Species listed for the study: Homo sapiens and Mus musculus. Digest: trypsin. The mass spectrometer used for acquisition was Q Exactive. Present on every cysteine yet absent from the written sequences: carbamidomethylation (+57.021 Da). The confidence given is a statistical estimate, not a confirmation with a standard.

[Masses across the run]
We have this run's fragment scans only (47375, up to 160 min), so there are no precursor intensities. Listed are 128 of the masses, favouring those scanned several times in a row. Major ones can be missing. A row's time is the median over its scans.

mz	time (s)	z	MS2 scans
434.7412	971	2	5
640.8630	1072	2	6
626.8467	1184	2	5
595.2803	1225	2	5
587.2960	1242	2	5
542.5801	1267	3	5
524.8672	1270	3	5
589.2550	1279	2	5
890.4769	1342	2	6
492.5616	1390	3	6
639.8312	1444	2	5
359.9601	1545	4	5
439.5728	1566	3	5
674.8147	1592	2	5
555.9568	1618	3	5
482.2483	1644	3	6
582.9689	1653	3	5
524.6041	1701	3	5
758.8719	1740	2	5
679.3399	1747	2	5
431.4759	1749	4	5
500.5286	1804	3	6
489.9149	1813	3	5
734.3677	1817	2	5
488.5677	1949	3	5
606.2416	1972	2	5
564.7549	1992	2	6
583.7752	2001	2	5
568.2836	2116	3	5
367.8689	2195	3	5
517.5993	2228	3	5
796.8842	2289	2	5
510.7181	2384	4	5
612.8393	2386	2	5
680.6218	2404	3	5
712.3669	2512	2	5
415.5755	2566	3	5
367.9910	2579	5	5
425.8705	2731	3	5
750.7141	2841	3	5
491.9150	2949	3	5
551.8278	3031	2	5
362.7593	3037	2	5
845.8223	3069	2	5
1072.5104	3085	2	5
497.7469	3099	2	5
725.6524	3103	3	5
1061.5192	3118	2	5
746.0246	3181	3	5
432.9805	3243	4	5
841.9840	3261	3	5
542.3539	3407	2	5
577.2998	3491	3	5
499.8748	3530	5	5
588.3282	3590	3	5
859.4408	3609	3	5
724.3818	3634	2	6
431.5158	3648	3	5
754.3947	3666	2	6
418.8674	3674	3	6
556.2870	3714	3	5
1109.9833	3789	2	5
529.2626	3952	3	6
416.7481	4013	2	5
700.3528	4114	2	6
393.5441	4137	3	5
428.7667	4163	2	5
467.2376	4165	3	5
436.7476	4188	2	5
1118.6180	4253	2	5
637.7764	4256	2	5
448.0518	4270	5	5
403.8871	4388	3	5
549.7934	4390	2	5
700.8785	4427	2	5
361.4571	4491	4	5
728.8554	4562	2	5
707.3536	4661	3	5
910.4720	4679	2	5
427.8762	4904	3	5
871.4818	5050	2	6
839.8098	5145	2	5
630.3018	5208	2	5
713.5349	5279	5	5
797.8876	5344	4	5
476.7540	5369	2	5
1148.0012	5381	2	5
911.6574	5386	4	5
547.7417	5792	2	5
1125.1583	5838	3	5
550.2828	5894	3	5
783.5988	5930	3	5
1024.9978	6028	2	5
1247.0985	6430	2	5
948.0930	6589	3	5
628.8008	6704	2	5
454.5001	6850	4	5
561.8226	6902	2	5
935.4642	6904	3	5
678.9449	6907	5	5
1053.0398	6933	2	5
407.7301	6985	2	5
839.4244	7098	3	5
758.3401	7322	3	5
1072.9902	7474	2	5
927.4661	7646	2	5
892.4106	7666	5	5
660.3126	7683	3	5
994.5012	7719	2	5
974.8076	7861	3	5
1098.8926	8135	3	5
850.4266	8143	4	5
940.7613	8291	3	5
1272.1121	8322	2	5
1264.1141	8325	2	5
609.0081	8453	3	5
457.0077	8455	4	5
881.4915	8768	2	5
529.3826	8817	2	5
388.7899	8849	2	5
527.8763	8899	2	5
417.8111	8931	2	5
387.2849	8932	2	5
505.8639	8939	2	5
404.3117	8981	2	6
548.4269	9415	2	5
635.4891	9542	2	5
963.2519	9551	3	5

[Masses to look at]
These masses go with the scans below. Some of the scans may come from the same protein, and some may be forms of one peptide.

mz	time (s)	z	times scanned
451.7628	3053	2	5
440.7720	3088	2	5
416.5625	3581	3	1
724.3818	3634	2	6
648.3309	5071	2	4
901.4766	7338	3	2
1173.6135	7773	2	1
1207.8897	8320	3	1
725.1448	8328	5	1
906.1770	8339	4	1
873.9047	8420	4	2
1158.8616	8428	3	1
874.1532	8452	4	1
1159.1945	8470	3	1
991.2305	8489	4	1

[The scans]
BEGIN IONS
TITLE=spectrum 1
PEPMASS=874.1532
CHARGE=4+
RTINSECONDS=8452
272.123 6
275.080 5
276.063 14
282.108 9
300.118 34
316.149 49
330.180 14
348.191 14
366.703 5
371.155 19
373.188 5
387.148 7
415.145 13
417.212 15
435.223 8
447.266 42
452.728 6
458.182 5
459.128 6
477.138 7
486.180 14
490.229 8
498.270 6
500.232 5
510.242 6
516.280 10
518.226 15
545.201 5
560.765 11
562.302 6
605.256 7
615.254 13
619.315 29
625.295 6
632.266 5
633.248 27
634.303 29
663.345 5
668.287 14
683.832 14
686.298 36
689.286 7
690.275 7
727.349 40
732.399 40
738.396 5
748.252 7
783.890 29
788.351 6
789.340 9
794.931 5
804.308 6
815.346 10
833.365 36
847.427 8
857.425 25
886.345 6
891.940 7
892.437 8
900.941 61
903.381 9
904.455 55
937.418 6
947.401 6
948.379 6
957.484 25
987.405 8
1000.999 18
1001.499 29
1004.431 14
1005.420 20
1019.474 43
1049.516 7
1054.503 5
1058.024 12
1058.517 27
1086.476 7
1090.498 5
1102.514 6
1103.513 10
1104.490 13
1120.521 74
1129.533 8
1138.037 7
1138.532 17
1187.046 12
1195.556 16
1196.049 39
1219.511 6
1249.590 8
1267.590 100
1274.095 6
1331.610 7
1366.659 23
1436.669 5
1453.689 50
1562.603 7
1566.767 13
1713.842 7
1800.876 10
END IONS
Interpreted peaks:
1267.590: y12
1120.521: y11
900.941: y17 2+
904.455: y9
1453.689: y14
316.149: b3
1019.474: y10
447.266: y4
732.399: y7
727.349: y14 2+
1196.049: y22 2+ iso1
686.298: b7
833.365: b8
300.118: internal DPS
619.315: y6
1001.499: y19 2+ iso1
634.303: y12 2+
783.890: y15 2+
633.248: internal PSDAFN(deam)
1058.517: y20 2+ iso1
957.484: y18 2+
857.425: y16 2+
1366.659: y13
1005.420: b10
371.155: internal PSDA
1000.999: y19 2+
1138.532: y21 2+ iso1
1195.556: y22 2+
518.226: internal PSDAF
683.832: y13 2+
348.191: internal LSF
668.287: b7-H2O
276.063: internal DC
330.180: internal LSF-H2O
1104.490: b11
1566.767: y15
415.145: internal DPSD
1058.024: y20 2+
1187.046: y22-NH3 2+
560.765: y11 2+
1800.876: y17
282.108: internal DPS-H2O
1249.590: y12-H2O
435.223: internal SLSF
892.437: y17-H2O 2+ iso1
987.405: b10-H2O
847.427: y8
1713.842: y16
477.138: internal DCNS
1049.516: y20-NH3 2+
1086.476: b11-H2O
1562.603: b15-H2O
891.940: y17-H2O 2+
1138.037: y21 2+
387.148: internal N(deam)GVD
1102.514: y11-H2O
452.728: y9 2+
510.242: y10 2+
272.123: internal N(deam)GV
625.295: y12-H2O 2+
1219.511: b12
275.080: internal CN
500.232: b5
366.703: y7 2+
1436.669: y14-NH3
Proposed sequence: SLDPSDAFN(deam)GVDCNSLSFLSVFTDGDLGDSGKR, probability 0.40 / SLDPSDAFNGVDCNSLSFLSVFTDGDLGDSGKR selected as M+1, probability 0.35 / SLDPSDAFNGVDCN(deam)SLSFLSVFTDGDLGDSGKR, probability 0.05 / other, probability 0.20
Source protein: Clustered mitochondria protein homolog (Cluh, Q5SW19, Mus musculus), if the peptide is right

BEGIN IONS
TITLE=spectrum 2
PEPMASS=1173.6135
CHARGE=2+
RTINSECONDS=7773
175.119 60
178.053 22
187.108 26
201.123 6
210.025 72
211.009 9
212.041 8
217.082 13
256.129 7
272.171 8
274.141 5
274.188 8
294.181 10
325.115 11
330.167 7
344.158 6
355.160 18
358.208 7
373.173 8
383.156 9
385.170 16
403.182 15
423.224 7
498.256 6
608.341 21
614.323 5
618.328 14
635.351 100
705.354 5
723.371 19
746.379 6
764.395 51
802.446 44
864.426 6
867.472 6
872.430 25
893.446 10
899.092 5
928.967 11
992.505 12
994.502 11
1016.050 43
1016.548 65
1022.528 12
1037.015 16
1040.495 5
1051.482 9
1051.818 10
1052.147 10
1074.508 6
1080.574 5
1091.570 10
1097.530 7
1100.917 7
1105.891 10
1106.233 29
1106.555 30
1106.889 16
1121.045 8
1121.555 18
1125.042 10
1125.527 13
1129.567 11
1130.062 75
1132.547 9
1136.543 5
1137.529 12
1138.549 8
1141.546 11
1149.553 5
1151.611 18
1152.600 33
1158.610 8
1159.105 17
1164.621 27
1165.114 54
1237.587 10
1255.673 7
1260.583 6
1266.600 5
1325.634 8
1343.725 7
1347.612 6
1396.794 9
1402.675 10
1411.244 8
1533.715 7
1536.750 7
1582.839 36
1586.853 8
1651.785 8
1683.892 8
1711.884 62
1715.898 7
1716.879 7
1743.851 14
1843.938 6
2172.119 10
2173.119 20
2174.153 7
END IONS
Interpreted peaks:
635.351: y5
1016.548: y18 2+ iso1
1711.884: b16
175.119: y1
1165.114: precursor-NH3 2+
764.395: y6
802.446: y14 2+
1016.050: y18 2+
1582.839: b15
1164.621: precursor-H2O 2+
187.108: b2
2173.119: b20 iso1
355.160: b4-H2O
1037.015: b19 2+
618.328: y5-NH3
992.505: y8
1091.570: y9
893.446: y7
2172.119: b20
1586.853: y14-NH3
274.188: y2
373.173: b4
1683.892: a16
358.208: y3-NH3
1255.673: b12
1715.898: y15-NH3
1343.725: y11-NH3
201.123: internal TV
746.379: y6-H2O
1843.938: y16-NH3
1080.574: y19 2+
614.323: b6
Proposed sequence: SVEGLQEGSVLRVVEEPYTVR, probability 0.99
Source protein: Clustered mitochondria protein homolog (Cluh, Q5SW19, Mus musculus)

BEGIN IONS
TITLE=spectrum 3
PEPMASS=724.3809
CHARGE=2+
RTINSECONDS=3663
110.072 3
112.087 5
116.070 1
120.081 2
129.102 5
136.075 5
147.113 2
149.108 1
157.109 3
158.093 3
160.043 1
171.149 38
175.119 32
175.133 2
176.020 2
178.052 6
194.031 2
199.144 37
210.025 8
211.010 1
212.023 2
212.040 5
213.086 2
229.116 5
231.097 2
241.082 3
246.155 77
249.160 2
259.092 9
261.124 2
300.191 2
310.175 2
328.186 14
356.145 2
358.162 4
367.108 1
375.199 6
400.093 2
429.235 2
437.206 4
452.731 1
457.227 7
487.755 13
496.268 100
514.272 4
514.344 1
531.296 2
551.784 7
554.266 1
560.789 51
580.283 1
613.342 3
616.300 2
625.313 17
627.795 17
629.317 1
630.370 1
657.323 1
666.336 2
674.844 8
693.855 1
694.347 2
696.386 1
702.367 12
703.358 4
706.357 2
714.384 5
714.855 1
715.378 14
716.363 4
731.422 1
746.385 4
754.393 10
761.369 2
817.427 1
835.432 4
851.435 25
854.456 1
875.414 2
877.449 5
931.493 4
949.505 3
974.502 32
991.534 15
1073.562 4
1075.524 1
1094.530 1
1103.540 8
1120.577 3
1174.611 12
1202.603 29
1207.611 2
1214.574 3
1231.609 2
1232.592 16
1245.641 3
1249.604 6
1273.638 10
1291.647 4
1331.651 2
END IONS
Interpreted peaks:
496.268: y8 2+
246.155: y2
560.789: y9 2+
171.149: a2
199.144: b2
974.502: y8-NH3
175.119: y1
1202.603: b10
625.313: y10 2+
1232.592: y10-NH3
991.534: y8
328.186: b3
715.378: precursor-H2O 2+
487.755: y8-NH3 2+
1174.611: a10
1273.638: b11
259.092: internal EE
674.844: y11 2+
1103.540: y9-NH3
551.784: y9-H2O 2+
457.227: b4
375.199: y3
1249.604: y10
112.087: R-NH3 immonium
229.116: internal VE
136.075: Y immonium
714.384: y6-NH3
877.449: y7-NH3
746.385: internal PYTVRE
358.162: internal VEE
514.272: y4-NH3
1073.562: b9
613.342: y5-NH3
1245.641: a11
158.093: y1-NH3
241.082: internal EE-H2O
157.109: y1-H2O
1120.577: y9
531.296: y4
231.097: internal EE-CO
310.175: b3-H2O
429.235: a4
616.300: y10-H2O 2+
1331.651: y11-NH3
261.124: internal PY
666.336: y11-NH3 2+
356.145: internal EEP
300.191: a3
1231.609: y10-H2O
630.370: y5
Proposed sequence: VVEEPYTVREAR, probability 0.99
Source protein: Clustered mitochondria protein homolog (Cluh, Q5SW19, Mus musculus)

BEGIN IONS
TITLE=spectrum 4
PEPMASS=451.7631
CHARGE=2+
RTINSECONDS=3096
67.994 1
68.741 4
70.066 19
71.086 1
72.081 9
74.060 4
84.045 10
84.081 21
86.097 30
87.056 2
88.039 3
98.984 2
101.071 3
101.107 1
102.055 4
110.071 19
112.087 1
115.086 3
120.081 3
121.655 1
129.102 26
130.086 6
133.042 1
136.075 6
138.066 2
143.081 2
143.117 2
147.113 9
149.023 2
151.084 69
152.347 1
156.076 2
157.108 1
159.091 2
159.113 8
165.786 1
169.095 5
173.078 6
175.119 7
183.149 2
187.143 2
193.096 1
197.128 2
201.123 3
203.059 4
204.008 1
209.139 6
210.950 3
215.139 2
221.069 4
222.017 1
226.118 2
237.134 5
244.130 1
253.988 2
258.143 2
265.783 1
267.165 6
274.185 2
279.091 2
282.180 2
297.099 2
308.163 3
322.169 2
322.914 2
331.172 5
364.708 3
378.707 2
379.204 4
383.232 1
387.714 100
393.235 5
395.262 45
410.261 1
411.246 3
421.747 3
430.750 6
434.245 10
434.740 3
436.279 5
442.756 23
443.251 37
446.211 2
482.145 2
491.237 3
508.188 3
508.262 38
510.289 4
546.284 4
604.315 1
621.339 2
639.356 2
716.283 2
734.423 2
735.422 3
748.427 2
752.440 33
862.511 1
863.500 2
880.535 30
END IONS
Interpreted peaks: no ion series assigned
Proposed sequence: no peptide assigned

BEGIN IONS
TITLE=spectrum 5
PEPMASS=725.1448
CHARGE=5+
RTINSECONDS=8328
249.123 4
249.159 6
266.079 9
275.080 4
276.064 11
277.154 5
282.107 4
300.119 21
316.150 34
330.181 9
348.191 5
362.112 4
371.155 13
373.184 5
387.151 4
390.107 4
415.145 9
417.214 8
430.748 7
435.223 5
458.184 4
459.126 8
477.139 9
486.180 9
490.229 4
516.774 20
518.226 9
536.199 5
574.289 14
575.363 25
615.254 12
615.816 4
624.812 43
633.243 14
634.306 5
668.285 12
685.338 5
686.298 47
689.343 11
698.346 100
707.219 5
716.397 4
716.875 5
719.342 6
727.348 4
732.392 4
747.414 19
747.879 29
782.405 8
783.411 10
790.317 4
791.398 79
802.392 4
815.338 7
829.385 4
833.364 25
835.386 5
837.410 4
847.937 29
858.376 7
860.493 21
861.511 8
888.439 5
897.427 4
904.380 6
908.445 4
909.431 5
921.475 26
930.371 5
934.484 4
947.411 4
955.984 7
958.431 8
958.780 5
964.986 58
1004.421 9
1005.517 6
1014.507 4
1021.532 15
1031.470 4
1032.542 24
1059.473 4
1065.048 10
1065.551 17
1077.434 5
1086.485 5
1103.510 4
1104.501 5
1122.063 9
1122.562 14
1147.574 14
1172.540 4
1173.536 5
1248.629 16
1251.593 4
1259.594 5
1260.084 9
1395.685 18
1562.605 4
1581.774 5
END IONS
Interpreted peaks:
698.346: y13 2+
791.398: y15 2+
964.986: y18 2+
686.298: b7
624.812: y12 2+
316.150: b3
747.879: y14 2+
847.937: y16 2+
921.475: y17 2+
575.363: y5
833.364: b8
1032.542: y10
300.119: internal DPS
860.493: y8
516.774: y10 2+
747.414: y7
1395.685: y13
1065.551: y20 2+ iso1
1248.629: y12
1021.532: y19 2+
574.289: y11 2+
1147.574: y11
1122.562: y21 2+ iso1
371.155: internal PSDA
615.254: b6
668.285: b7-H2O
276.064: internal DC
689.343: y13-H2O 2+
1065.048: y20 2+
518.226: internal PSDAF
415.145: internal DPSD
1004.421: b10
1122.063: y21 2+
330.181: internal LSF-H2O
477.139: internal DCNS
430.748: y8 2+
955.984: y18-H2O 2+
1086.485: b11-NH3
1581.774: y15
348.191: internal LSF
435.223: internal SLSF
930.371: b9-NH3
1259.594: y23 2+
1103.510: b11
362.112: internal CNS
249.123: internal FT
282.107: internal DPS-H2O
390.107: internal DCN
947.411: b9
275.080: internal CN
1562.605: b15-NH3
615.816: y12-H2O 2+
Proposed sequence: SLDPSDAFNGVDCNSLSFLSVFTDGDLGDSGKRK selected as M+1, probability 0.98
Source protein: Clustered mitochondria protein homolog (Cluh, Q5SW19, Mus musculus)

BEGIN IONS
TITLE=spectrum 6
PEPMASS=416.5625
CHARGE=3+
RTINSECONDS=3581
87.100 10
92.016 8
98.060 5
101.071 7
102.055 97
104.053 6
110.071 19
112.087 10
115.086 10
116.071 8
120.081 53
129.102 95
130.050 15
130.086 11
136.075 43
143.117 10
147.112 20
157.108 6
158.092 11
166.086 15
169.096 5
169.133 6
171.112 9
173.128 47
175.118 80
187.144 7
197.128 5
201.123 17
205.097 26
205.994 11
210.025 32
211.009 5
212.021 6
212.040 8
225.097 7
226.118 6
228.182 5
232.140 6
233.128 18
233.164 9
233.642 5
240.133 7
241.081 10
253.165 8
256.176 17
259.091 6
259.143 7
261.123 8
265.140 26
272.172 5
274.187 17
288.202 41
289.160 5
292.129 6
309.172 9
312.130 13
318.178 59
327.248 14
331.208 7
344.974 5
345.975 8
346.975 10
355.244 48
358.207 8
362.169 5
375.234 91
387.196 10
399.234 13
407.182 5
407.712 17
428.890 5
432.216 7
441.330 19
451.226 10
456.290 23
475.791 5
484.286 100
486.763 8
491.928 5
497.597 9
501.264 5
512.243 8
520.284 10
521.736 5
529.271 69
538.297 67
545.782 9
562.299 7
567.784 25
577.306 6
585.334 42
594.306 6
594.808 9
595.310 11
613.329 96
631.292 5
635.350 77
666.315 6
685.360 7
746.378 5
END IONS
Against scan 2, this peptide measures about 1098.55 Da lighter. Recurring here: scan 2's y1, y2 and y5. Shifted by that mass: scan 2's b15 to 484.286 (b4 here), b16 to 613.329 (b5 here).
Interpreted peaks:
484.286: b4
102.055: E immonium
613.329: b5
375.234: y3
175.118: y1
635.350: y5
538.297: y4
318.178: y5 2+
120.081: b2-NH3 2+
355.244: b3
173.128: internal TV-CO
136.075: Y immonium
585.334: a5
456.290: a4
233.128: internal PY-CO
256.176: b2
201.123: internal TV
274.187: y2
327.248: a3
158.092: y1-NH3
241.081: internal EE-H2O
520.284: y4-H2O
112.087: R-NH3 immonium
309.172: y5-H2O 2+
261.123: internal PY
358.207: y3-NH3
259.091: internal EE
157.108: y1-H2O
228.182: a2
362.169: internal PYT
746.378: y6-H2O
233.642: b4-H2O 2+
Proposed sequence: RVVEEPYTVR, probability 0.99
Source protein: Clustered mitochondria protein homolog (Cluh, Q5SW19, Mus musculus)

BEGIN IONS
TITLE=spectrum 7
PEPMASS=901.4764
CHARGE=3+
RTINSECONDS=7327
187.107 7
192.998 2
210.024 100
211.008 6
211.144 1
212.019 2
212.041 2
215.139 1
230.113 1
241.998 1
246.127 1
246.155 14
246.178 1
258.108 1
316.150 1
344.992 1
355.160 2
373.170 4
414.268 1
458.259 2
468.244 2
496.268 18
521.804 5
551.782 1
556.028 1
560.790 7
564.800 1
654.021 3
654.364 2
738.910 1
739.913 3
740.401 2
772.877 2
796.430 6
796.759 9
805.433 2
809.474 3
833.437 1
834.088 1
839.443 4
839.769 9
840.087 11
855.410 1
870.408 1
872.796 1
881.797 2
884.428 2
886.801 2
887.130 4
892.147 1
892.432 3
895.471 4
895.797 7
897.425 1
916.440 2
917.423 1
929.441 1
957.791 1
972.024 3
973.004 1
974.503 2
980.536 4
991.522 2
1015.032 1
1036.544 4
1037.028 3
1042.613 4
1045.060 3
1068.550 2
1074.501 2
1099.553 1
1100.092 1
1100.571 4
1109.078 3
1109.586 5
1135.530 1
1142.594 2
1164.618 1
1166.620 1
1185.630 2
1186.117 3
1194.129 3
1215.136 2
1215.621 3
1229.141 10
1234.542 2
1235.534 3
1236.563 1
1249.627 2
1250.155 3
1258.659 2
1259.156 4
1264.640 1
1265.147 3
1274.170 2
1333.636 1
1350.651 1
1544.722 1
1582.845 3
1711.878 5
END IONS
Compared with scan 2, this peptide measures about 356.19 Da heavier. Shared peaks include scan 2's b2, b4, b15, b16 and b19 2+. Moved by the same mass, divided by the ion's charge: scan 2's y7 to 1249.627 (y10 here), y14 2+ to 980.536 (y17 2+ here), y18 2+ to 1194.129 (y21 2+ here), y19 2+ to 1258.659 (y22 2+ here).
Interpreted peaks:
496.268: y8 2+
246.155: y2
1229.141: b22 2+
796.759: y21 3+ iso1
560.790: y9 2+
895.797: precursor-NH3 3+
187.107: b2
796.430: y21 3+
1109.586: y19 2+ iso1
1711.878: b16
1100.571: y19-NH3 2+
839.443: y22 3+
1259.156: y22 2+ iso1
895.471: precursor-H2O 3+
980.536: y17 2+
373.170: b4
1036.544: y18-NH3 2+
1194.129: y21 2+
1265.147: b23 2+ iso1
1109.078: y19 2+
1037.028: b19 2+
972.024: y17-NH3 2+
1582.845: b15
1045.060: y18 2+
1250.155: y22-NH3 2+
1258.659: y22 2+
355.160: b4-H2O
1249.627: y10
974.503: y8-NH3
991.522: y8
468.244: b5-H2O
1185.630: y21-NH3 2+
1264.640: b23 2+
1164.618: b21 2+
1099.553: b11
551.782: y9-H2O 2+
316.150: b3
1100.092: y19-H2O 2+
Proposed sequence: SVEGLQEGSVLRVVEEPYTVREAR, probability 0.99
Source protein: Clustered mitochondria protein homolog (Cluh, Q5SW19, Mus musculus)

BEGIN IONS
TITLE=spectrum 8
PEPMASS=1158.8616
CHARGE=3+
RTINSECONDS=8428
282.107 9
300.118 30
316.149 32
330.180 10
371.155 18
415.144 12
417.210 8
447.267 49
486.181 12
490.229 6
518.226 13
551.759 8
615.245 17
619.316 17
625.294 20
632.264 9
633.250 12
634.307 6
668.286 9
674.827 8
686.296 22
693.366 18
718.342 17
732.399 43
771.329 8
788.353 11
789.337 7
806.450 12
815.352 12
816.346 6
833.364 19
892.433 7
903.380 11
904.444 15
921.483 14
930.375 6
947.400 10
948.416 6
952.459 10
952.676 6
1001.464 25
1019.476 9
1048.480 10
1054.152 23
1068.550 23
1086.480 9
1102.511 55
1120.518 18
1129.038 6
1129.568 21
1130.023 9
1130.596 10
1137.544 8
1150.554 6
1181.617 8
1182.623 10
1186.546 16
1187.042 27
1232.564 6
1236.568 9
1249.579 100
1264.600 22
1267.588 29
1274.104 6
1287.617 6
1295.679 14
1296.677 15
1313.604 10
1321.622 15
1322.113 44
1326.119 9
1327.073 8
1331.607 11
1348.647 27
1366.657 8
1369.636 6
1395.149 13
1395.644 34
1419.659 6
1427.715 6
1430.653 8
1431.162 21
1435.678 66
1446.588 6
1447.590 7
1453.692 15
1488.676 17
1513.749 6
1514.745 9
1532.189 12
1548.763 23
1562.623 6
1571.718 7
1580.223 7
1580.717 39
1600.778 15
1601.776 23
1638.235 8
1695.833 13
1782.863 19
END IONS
Interpreted peaks: no ion series assigned
Proposed sequence: no confident match

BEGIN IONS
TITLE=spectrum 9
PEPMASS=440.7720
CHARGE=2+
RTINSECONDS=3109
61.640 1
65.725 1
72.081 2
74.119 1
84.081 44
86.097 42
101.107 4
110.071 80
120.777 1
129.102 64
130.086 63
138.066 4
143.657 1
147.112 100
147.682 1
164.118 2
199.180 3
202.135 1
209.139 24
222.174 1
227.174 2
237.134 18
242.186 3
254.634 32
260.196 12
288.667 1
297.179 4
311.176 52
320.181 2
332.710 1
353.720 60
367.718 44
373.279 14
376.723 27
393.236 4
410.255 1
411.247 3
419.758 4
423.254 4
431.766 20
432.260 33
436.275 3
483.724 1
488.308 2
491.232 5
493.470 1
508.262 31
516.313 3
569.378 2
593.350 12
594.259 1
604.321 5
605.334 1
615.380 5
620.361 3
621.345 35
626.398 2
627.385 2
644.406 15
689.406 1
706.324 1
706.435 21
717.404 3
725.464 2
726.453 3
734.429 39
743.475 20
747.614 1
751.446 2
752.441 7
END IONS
Interpreted peaks:
147.112: y1
110.071: H immonium
129.102: y1-H2O
130.086: y1-NH3
311.176: b5 2+
367.718: b6 2+
84.081: K-NH3 immonium
86.097: L/I immonium
734.429: b6
621.345: b5
432.260: precursor-NH3 2+
254.634: b4 2+
508.262: b4
209.139: a2
706.435: a6
431.766: precursor-H2O 2+
743.475: y6
237.134: b2
644.406: y5
373.279: y3
260.196: y2
593.350: a5
491.232: b4-NH3
604.321: b5-NH3
393.236: b3
101.107: K immonium
199.180: internal LL-CO
242.186: y2-H2O
717.404: b6-NH3
726.453: y6-NH3
725.464: y6-H2O
627.385: y5-NH3
626.398: y5-H2O
72.081: V immonium
488.308: y4
227.174: internal LL
Proposed sequence: HVRDLLK, probability 0.99
Source protein: Clustered mitochondria protein homolog (Cluh, Q5SW19, Mus musculus)

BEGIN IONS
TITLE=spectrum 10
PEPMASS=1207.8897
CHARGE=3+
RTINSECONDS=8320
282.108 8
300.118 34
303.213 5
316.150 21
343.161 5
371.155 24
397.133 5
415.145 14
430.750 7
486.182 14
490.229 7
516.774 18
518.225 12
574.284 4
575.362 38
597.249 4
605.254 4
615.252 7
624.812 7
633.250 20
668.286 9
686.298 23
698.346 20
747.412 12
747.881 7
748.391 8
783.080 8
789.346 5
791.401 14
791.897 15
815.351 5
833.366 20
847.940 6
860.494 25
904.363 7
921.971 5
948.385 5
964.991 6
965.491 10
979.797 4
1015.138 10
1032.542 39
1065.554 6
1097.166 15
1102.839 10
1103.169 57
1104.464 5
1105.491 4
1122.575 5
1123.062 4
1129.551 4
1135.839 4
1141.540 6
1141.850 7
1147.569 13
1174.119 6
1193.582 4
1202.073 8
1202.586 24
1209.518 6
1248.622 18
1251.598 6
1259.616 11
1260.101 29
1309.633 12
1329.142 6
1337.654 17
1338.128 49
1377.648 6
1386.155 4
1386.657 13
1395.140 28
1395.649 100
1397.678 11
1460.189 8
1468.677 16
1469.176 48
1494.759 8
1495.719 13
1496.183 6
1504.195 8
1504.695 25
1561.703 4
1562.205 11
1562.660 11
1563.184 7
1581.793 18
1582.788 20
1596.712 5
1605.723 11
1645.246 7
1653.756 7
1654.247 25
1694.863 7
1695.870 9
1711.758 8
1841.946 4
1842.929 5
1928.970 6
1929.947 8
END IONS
Interpreted peaks:
1338.128: y25 2+
1469.176: y27 2+ iso1
1032.542: y10
575.362: y5
300.118: internal DPS
1260.101: y23 2+
1395.140: y26 2+
1504.695: y28 2+ iso1
860.494: y8
1654.247: y31 2+ iso1
371.155: internal PSDA
1202.586: y22 2+
686.298: b7
316.150: b3
1582.788: y15 iso1
833.366: b8
698.346: y13 2+
1581.793: y15
516.774: y10 2+
1248.622: y12
1468.677: y27 2+
791.897: y15 2+ iso1
415.145: internal DPSD
791.401: y15 2+
1495.719: y28-NH3 2+
1386.657: y26-NH3 2+
1147.569: y11
518.225: internal PSDAF
1309.633: y24 2+
747.412: y7
1562.205: y29 2+ iso1
1102.839: y31 3+
965.491: y18 2+ iso1
668.286: b7-H2O
1695.870: y16 iso1
1460.189: y27-NH3 2+
1494.759: y14
1504.195: y28 2+
282.108: internal DPS-H2O
615.252: b6
1653.756: y31 2+
747.881: y14 2+
1694.863: y16
1645.246: y31-NH3 2+
624.812: y12 2+
430.750: y8 2+
847.940: y16 2+
1928.970: y18
1329.142: y25-H2O 2+
1251.598: y23-NH3 2+
964.991: y18 2+
815.351: b8-H2O
1122.575: y21 2+
1596.712: y30-NH3 2+
303.213: y2
343.161: internal GDLG
1561.703: y29 2+
1386.155: y26-H2O 2+
1129.551: y11-H2O
597.249: b6-H2O
574.284: y11 2+
1193.582: y22-H2O 2+
1841.946: y17
Proposed sequence: SLDPSDAFNGVDCN(deam)SLSFLSVFTDGDLGDSGKRK, probability 0.25 / SLDPSDAFN(deam)GVDCNSLSFLSVFTDGDLGDSGKRK, probability 0.10 / other, probability 0.65
Source protein: Clustered mitochondria protein homolog (Cluh, Q5SW19, Mus musculus), if the peptide is right

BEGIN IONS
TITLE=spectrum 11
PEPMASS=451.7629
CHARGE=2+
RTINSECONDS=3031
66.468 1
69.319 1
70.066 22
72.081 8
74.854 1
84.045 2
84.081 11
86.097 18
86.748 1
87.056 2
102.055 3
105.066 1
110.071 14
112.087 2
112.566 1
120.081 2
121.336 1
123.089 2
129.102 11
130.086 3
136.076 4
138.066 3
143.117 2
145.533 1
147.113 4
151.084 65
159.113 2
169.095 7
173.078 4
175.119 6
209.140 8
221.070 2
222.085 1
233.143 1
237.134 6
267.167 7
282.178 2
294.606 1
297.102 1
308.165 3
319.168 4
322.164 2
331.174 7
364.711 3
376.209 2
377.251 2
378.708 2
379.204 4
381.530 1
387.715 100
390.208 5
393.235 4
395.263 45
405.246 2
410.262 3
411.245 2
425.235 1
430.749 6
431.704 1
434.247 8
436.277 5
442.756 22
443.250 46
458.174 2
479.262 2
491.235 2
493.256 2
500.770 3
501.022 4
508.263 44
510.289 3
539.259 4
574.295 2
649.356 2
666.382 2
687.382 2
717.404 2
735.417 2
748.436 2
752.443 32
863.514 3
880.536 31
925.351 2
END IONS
Interpreted peaks: no ion series assigned
Proposed sequence: no confident match

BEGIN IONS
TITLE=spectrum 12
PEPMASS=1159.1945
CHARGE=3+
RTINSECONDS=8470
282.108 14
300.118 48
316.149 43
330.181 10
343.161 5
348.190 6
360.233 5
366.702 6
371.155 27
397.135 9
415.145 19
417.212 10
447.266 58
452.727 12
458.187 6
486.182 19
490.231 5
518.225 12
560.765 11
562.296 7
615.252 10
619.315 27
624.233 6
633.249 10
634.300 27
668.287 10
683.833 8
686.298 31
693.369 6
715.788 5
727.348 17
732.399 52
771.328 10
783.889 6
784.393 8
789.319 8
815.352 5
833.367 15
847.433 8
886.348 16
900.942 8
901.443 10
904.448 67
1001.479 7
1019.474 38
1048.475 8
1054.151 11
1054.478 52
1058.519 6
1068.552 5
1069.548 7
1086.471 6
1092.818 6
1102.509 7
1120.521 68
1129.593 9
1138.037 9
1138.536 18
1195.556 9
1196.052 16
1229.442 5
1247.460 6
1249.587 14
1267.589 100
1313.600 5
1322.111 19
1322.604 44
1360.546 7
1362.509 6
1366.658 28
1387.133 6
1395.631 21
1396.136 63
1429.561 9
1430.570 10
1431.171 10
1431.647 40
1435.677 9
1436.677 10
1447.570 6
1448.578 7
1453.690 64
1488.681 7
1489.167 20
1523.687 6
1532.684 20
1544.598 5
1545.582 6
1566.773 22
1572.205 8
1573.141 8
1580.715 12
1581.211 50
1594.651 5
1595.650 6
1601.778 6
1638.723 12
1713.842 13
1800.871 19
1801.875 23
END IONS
Interpreted peaks:
1267.589: y12
1120.521: y11
904.448: y9
1453.690: y14
1396.136: y26 2+ iso1
447.266: y4
732.399: y7
300.118: internal DPS
1322.604: y25 2+ iso1
316.149: b3
1019.474: y10
686.298: b7
1366.658: y13
371.155: internal PSDA
619.315: y6
634.300: y12 2+
1801.875: y17 iso1
1566.773: y15
1395.631: y26 2+
1800.871: y17
415.145: internal DPSD
1322.111: y25 2+
1138.536: y21 2+ iso1
727.348: y14 2+
1196.052: y22 2+ iso1
833.367: b8
282.108: internal DPS-H2O
1249.587: y12-H2O
1713.842: y16
518.225: internal PSDAF
452.727: y9 2+
1580.715: y30 2+
560.765: y11 2+
330.181: internal LSF-H2O
901.443: y17 2+ iso1
668.287: b7-H2O
1436.677: y14-H2O iso1
1435.677: y14-H2O
1195.556: y22 2+
1138.037: y21 2+
683.833: y13 2+
784.393: y15 2+ iso1
1572.205: y30-NH3 2+
900.942: y17 2+
847.433: y8
1102.509: y11-H2O
562.296: y5
1387.133: y26-NH3 2+
783.889: y15 2+
348.190: internal LSF
1086.471: b11
366.702: y7 2+
1545.582: b15-NH3
360.233: y3
815.352: b8-H2O
1544.598: b15-H2O
343.161: internal GDLG
1313.600: y25-NH3 2+
Proposed sequence: SLDPSDAFN(-nh3)GVDCNSLSFLSVFTDGDLGDSGKR, probability 0.70 / other, probability 0.30
Source protein: Clustered mitochondria protein homolog (Cluh, Q5SW19, Mus musculus), if the peptide is right

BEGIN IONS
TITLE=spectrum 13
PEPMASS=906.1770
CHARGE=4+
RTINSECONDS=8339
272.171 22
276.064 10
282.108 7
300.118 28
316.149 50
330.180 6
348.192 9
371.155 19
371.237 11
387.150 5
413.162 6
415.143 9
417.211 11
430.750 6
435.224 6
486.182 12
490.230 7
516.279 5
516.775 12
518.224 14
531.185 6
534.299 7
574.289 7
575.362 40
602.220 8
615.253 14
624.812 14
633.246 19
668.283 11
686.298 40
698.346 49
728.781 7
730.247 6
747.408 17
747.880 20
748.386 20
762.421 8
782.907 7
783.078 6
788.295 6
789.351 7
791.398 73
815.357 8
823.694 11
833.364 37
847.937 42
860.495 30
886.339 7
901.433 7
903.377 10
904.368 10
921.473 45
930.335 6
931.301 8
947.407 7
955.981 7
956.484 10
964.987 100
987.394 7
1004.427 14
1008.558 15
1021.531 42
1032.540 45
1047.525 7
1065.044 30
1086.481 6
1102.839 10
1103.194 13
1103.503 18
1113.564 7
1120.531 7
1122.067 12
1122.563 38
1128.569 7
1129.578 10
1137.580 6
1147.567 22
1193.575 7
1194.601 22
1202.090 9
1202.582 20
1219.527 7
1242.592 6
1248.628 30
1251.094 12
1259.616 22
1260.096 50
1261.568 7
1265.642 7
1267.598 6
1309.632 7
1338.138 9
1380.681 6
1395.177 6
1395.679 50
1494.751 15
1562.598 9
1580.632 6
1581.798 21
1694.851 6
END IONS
Interpreted peaks:
964.987: y18 2+
791.398: y15 2+
1395.679: y13
316.149: b3
698.346: y13 2+
1032.540: y10
921.473: y17 2+
847.937: y16 2+
1021.531: y19 2+
686.298: b7
575.362: y5
1122.563: y21 2+ iso1
833.364: b8
860.495: y8
1065.044: y20 2+
1248.628: y12
300.118: internal DPS
1147.567: y11
1581.798: y15
1202.582: y22 2+ iso1
748.386: y21 3+
747.880: y14 2+
371.155: internal PSDA
1103.503: b11
747.408: y7
1494.751: y14
518.224: internal PSDAF
624.812: y12 2+
1004.427: b10
615.253: b6
1122.067: y21 2+
1251.094: y23-NH3 2+
516.775: y10 2+
668.283: b7-H2O
276.064: internal DC
956.484: y18-NH3 2+
415.143: internal DPSD
1202.090: y22 2+
1562.598: b15-NH3
348.192: internal LSF
815.357: b8-H2O
1113.564: y21-NH3 2+
574.289: y11 2+
987.394: b10-NH3
901.433: precursor-H2O 4+
955.981: y18-H2O 2+
282.108: internal DPS-H2O
1193.575: y22-NH3 2+
947.407: b9
430.750: y8 2+
330.180: internal LSF-H2O
435.224: internal SLSF
1086.481: b11-NH3
1694.851: y16
Proposed sequence: SLDPSDAFNGVDCNSLSFLSVFTDGDLGDSGKRK selected as M+1, probability 0.55 / SLDPSDAFNGVDCN(deam)SLSFLSVFTDGDLGDSGKRK, probability 0.35
Source protein: Clustered mitochondria protein homolog (Cluh, Q5SW19, Mus musculus)

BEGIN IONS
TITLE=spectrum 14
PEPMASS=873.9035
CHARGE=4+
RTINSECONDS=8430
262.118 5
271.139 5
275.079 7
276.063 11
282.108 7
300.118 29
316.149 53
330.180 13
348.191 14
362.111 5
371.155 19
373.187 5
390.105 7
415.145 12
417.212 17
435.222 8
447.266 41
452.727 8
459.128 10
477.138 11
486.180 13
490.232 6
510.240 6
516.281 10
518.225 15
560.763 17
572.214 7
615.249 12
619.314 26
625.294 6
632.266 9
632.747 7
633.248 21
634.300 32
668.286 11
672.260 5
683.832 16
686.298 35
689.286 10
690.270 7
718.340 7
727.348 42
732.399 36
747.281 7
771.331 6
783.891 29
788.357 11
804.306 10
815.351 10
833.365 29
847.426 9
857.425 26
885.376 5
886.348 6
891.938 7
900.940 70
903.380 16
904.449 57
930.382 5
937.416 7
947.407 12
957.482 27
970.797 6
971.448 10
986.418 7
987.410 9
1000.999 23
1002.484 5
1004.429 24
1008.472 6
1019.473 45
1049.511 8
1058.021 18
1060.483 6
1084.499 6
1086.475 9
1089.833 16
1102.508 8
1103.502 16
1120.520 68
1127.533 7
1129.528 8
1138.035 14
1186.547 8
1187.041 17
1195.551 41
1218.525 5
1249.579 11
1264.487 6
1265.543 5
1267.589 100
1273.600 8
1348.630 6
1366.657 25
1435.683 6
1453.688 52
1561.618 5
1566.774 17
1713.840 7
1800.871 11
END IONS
Interpreted peaks:
1267.589: y12
900.940: y17 2+
1120.520: y11
904.449: y9
316.149: b3
1453.688: y14
1019.473: y10
727.348: y14 2+
1195.551: y22 2+
447.266: y4
732.399: y7
686.298: b7
634.300: y12 2+
783.891: y15 2+
833.365: b8
300.118: internal DPS
957.482: y18 2+
619.314: y6
857.425: y16 2+
1366.657: y13
1004.429: b10
1000.999: y19 2+
371.155: internal PSDA
1058.021: y20 2+
1187.041: y22-NH3 2+
560.763: y11 2+
1566.774: y15
1103.502: b11
683.832: y13 2+
518.225: internal PSDAF
1138.035: y21 2+
348.191: internal LSF
330.180: internal LSF-H2O
415.145: internal DPSD
947.407: b9
477.138: internal DCNS
1800.871: y17
668.286: b7-H2O
276.063: internal DC
1249.579: y12-H2O
815.351: b8-H2O
847.426: y8
1086.475: b11-NH3
987.410: b10-NH3
632.266: internal PSDAFN
1129.528: y21-NH3 2+
435.222: internal SLSF
1186.547: y22-H2O 2+
1102.508: y11-H2O
1049.511: y20-NH3 2+
452.727: y9 2+
1273.600: y24 2+
1713.840: y16
282.108: internal DPS-H2O
891.938: y17-H2O 2+
718.340: y14-H2O 2+
986.418: b10-H2O
390.105: internal DCN
275.079: internal CN
625.294: y12-H2O 2+
1435.683: y14-H2O
510.240: y10 2+
362.111: internal CNS
262.118: internal FN
1218.525: b12
930.382: b9-NH3
271.139: internal NGV
1561.618: b15-H2O
Proposed sequence: SLDPSDAFNGVDCNSLSFLSVFTDGDLGDSGKR, probability 0.99
Source protein: Clustered mitochondria protein homolog (Cluh, Q5SW19, Mus musculus)

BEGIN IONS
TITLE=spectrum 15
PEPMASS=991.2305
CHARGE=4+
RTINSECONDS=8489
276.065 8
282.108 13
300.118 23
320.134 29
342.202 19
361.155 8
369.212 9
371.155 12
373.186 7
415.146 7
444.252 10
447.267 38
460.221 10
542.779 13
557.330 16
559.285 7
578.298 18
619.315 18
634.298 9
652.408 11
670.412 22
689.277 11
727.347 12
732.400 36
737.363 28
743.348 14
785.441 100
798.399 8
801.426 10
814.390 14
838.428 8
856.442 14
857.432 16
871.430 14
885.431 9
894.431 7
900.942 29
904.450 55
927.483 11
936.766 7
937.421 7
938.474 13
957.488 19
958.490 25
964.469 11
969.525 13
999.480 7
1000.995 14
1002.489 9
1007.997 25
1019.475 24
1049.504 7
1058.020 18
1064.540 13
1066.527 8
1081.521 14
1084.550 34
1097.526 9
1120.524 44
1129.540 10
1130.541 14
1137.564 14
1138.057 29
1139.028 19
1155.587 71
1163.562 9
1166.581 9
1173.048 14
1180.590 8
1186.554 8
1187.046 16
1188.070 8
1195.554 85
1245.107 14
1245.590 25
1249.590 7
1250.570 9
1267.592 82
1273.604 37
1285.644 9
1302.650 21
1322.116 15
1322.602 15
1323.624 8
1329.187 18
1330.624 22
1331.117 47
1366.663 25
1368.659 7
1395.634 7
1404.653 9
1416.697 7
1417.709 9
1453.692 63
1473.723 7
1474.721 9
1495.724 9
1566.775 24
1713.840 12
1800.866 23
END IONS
Compared with scan 14, this peptide measures about 469.31 Da heavier. Shared peaks include that scan's y16 2+, y17, y17 2+, y18 2+, y19 2+, y20 2+, y22 2+ and y24 2+. Shifted by that mass: scan 14's b3 to 785.441 (b7 here), b7 to 1155.587 (b11 here), b8 to 1302.650 (b12 here), b9 to 1416.697 (b13 here), b10 to 1473.723 (b14 here).
Interpreted peaks:
785.441: b7
1195.554: y22 2+
1267.592: y12
1155.587: b11
1453.692: y14
904.450: y9
1331.117: y25 2+ iso1
1120.524: y11
447.267: y4
1273.604: y24 2+
732.400: y7
1084.550: b10
900.942: y17 2+
737.363: b14 2+
1366.663: y13
1566.775: y15
1019.475: y10
300.118: internal DPS
1800.866: y17
670.412: b6
1330.624: y25 2+
1302.650: b12
957.488: y18 2+
342.202: b3
578.298: b11 2+
619.315: y6
1058.020: y20 2+
1187.046: y22-NH3 2+
557.330: b5
857.432: y16 2+
1322.116: y25-NH3 2+
1000.995: y19 2+
542.779: b10 2+
969.525: b9
282.108: internal DPS-H2O
1713.840: y16
371.155: internal PSDA
727.347: y14 2+
652.408: b6-H2O
634.298: y12 2+
1250.570: y12-NH3
1474.721: b14 iso1
1417.709: b13 iso1
1285.644: b12-NH3
276.065: internal DC
1186.554: y22-H2O 2+
1049.504: y20-NH3 2+
1249.590: y12-H2O
415.146: internal DPSD
1416.697: b13
1473.723: b14
1395.634: y26-NH3 2+
Proposed sequence: DLLKSLDPSDAFNGVDCNSLSFLSVFTDGDLGDSGKR, probability 0.90
Source protein: Clustered mitochondria protein homolog (Cluh, Q5SW19, Mus musculus)

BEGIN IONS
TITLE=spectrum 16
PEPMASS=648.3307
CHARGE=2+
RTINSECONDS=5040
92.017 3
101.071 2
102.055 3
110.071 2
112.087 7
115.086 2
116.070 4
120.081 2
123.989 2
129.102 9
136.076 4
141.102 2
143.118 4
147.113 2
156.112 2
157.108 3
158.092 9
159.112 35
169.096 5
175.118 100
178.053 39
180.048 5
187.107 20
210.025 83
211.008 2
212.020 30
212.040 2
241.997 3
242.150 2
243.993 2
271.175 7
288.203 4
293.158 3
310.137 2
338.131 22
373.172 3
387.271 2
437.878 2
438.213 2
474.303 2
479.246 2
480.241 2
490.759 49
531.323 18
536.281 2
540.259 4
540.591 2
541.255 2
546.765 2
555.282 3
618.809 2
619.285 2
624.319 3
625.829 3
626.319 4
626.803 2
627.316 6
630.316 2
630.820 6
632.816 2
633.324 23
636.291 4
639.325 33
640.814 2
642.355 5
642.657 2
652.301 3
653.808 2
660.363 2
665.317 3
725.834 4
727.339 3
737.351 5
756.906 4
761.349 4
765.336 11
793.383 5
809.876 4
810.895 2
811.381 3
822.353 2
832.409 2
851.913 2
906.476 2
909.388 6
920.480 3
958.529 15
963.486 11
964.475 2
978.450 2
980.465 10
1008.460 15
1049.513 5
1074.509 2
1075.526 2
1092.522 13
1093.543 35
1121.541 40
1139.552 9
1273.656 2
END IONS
Relative to scan 2, the neutral mass is about 1050.57 Da lighter. Recurring here: scan 2's b2 and y1. Shifted by that mass, divided by the ion's charge: that scan's b20 to 1121.541 (b11 here), y19 2+ to 555.282 (y10 2+ here).
Interpreted peaks:
175.118: y1
1121.541: b11
1093.543: a11
159.112: a2
639.325: precursor-H2O 2+
338.131: b3
187.107: b2
531.323: y5
958.529: y9
1008.460: b10
1092.522: y10-NH3
765.336: b7
980.465: a10
158.092: y1-NH3
112.087: R-NH3 immonium
271.175: y2-NH3
909.388: b9
169.096: b2-H2O
642.355: y6-H2O
288.203: y2
636.291: b6
157.108: y1-H2O
555.282: y10 2+
102.055: E immonium
373.172: internal EGSV
660.363: y6
101.071: Q immonium
822.353: b8
546.765: y10-NH3 2+
310.137: a3
474.303: y4
242.150: internal LQ
387.271: y3
Proposed sequence: SVEGLQEGSVLR, carrying a sodium ion in place of a proton (+21.982 Da) at an undetermined site, probability 0.90
Source protein: Clustered mitochondria protein homolog (Cluh, Q5SW19, Mus musculus)

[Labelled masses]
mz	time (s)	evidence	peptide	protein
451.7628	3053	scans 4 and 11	unknown	-
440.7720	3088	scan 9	HVRDLLK	Cluh
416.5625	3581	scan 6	RVVEEPYTVR	Cluh
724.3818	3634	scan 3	VVEEPYTVREAR	Cluh
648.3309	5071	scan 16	SVEGLQEGSVLR with a sodium ion in place of a proton (+21.982 Da); the site is not settled	Cluh
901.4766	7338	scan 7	SVEGLQEGSVLRVVEEPYTVREAR	Cluh
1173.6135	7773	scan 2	SVEGLQEGSVLRVVEEPYTVR	Cluh
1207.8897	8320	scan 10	SLDPSDAFNGVDCN(deam)SLSFLSVFTDGDLGDSGKRK (only a guess)	Cluh, if the peptide is right
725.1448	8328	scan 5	SLDPSDAFNGVDCNSLSFLSVFTDGDLGDSGKRK selected as M+1	Cluh
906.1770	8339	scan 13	SLDPSDAFNGVDCNSLSFLSVFTDGDLGDSGKRK selected as M+1 (uncertain)	Cluh
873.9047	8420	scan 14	SLDPSDAFNGVDCNSLSFLSVFTDGDLGDSGKR	Cluh
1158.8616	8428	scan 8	unknown	-
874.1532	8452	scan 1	SLDPSDAFN(deam)GVDCNSLSFLSVFTDGDLGDSGKR (only a guess)	Cluh, if the peptide is right
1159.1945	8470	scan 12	SLDPSDAFN(-nh3)GVDCNSLSFLSVFTDGDLGDSGKR (uncertain)	Cluh, if the peptide is right
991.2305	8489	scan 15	DLLKSLDPSDAFNGVDCNSLSFLSVFTDGDLGDSGKR	Cluh

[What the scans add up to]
- Scans 2, 3, 5, 6, 7, 9, 13, 14, 15 and 16: 9 peptides of Clustered mitochondria protein homolog (Cluh, Q5SW19, Mus musculus). These scans cover residues 106-129 and 134-174 of its 1315 residues. Scans 1, 10 and 12 may belong here too.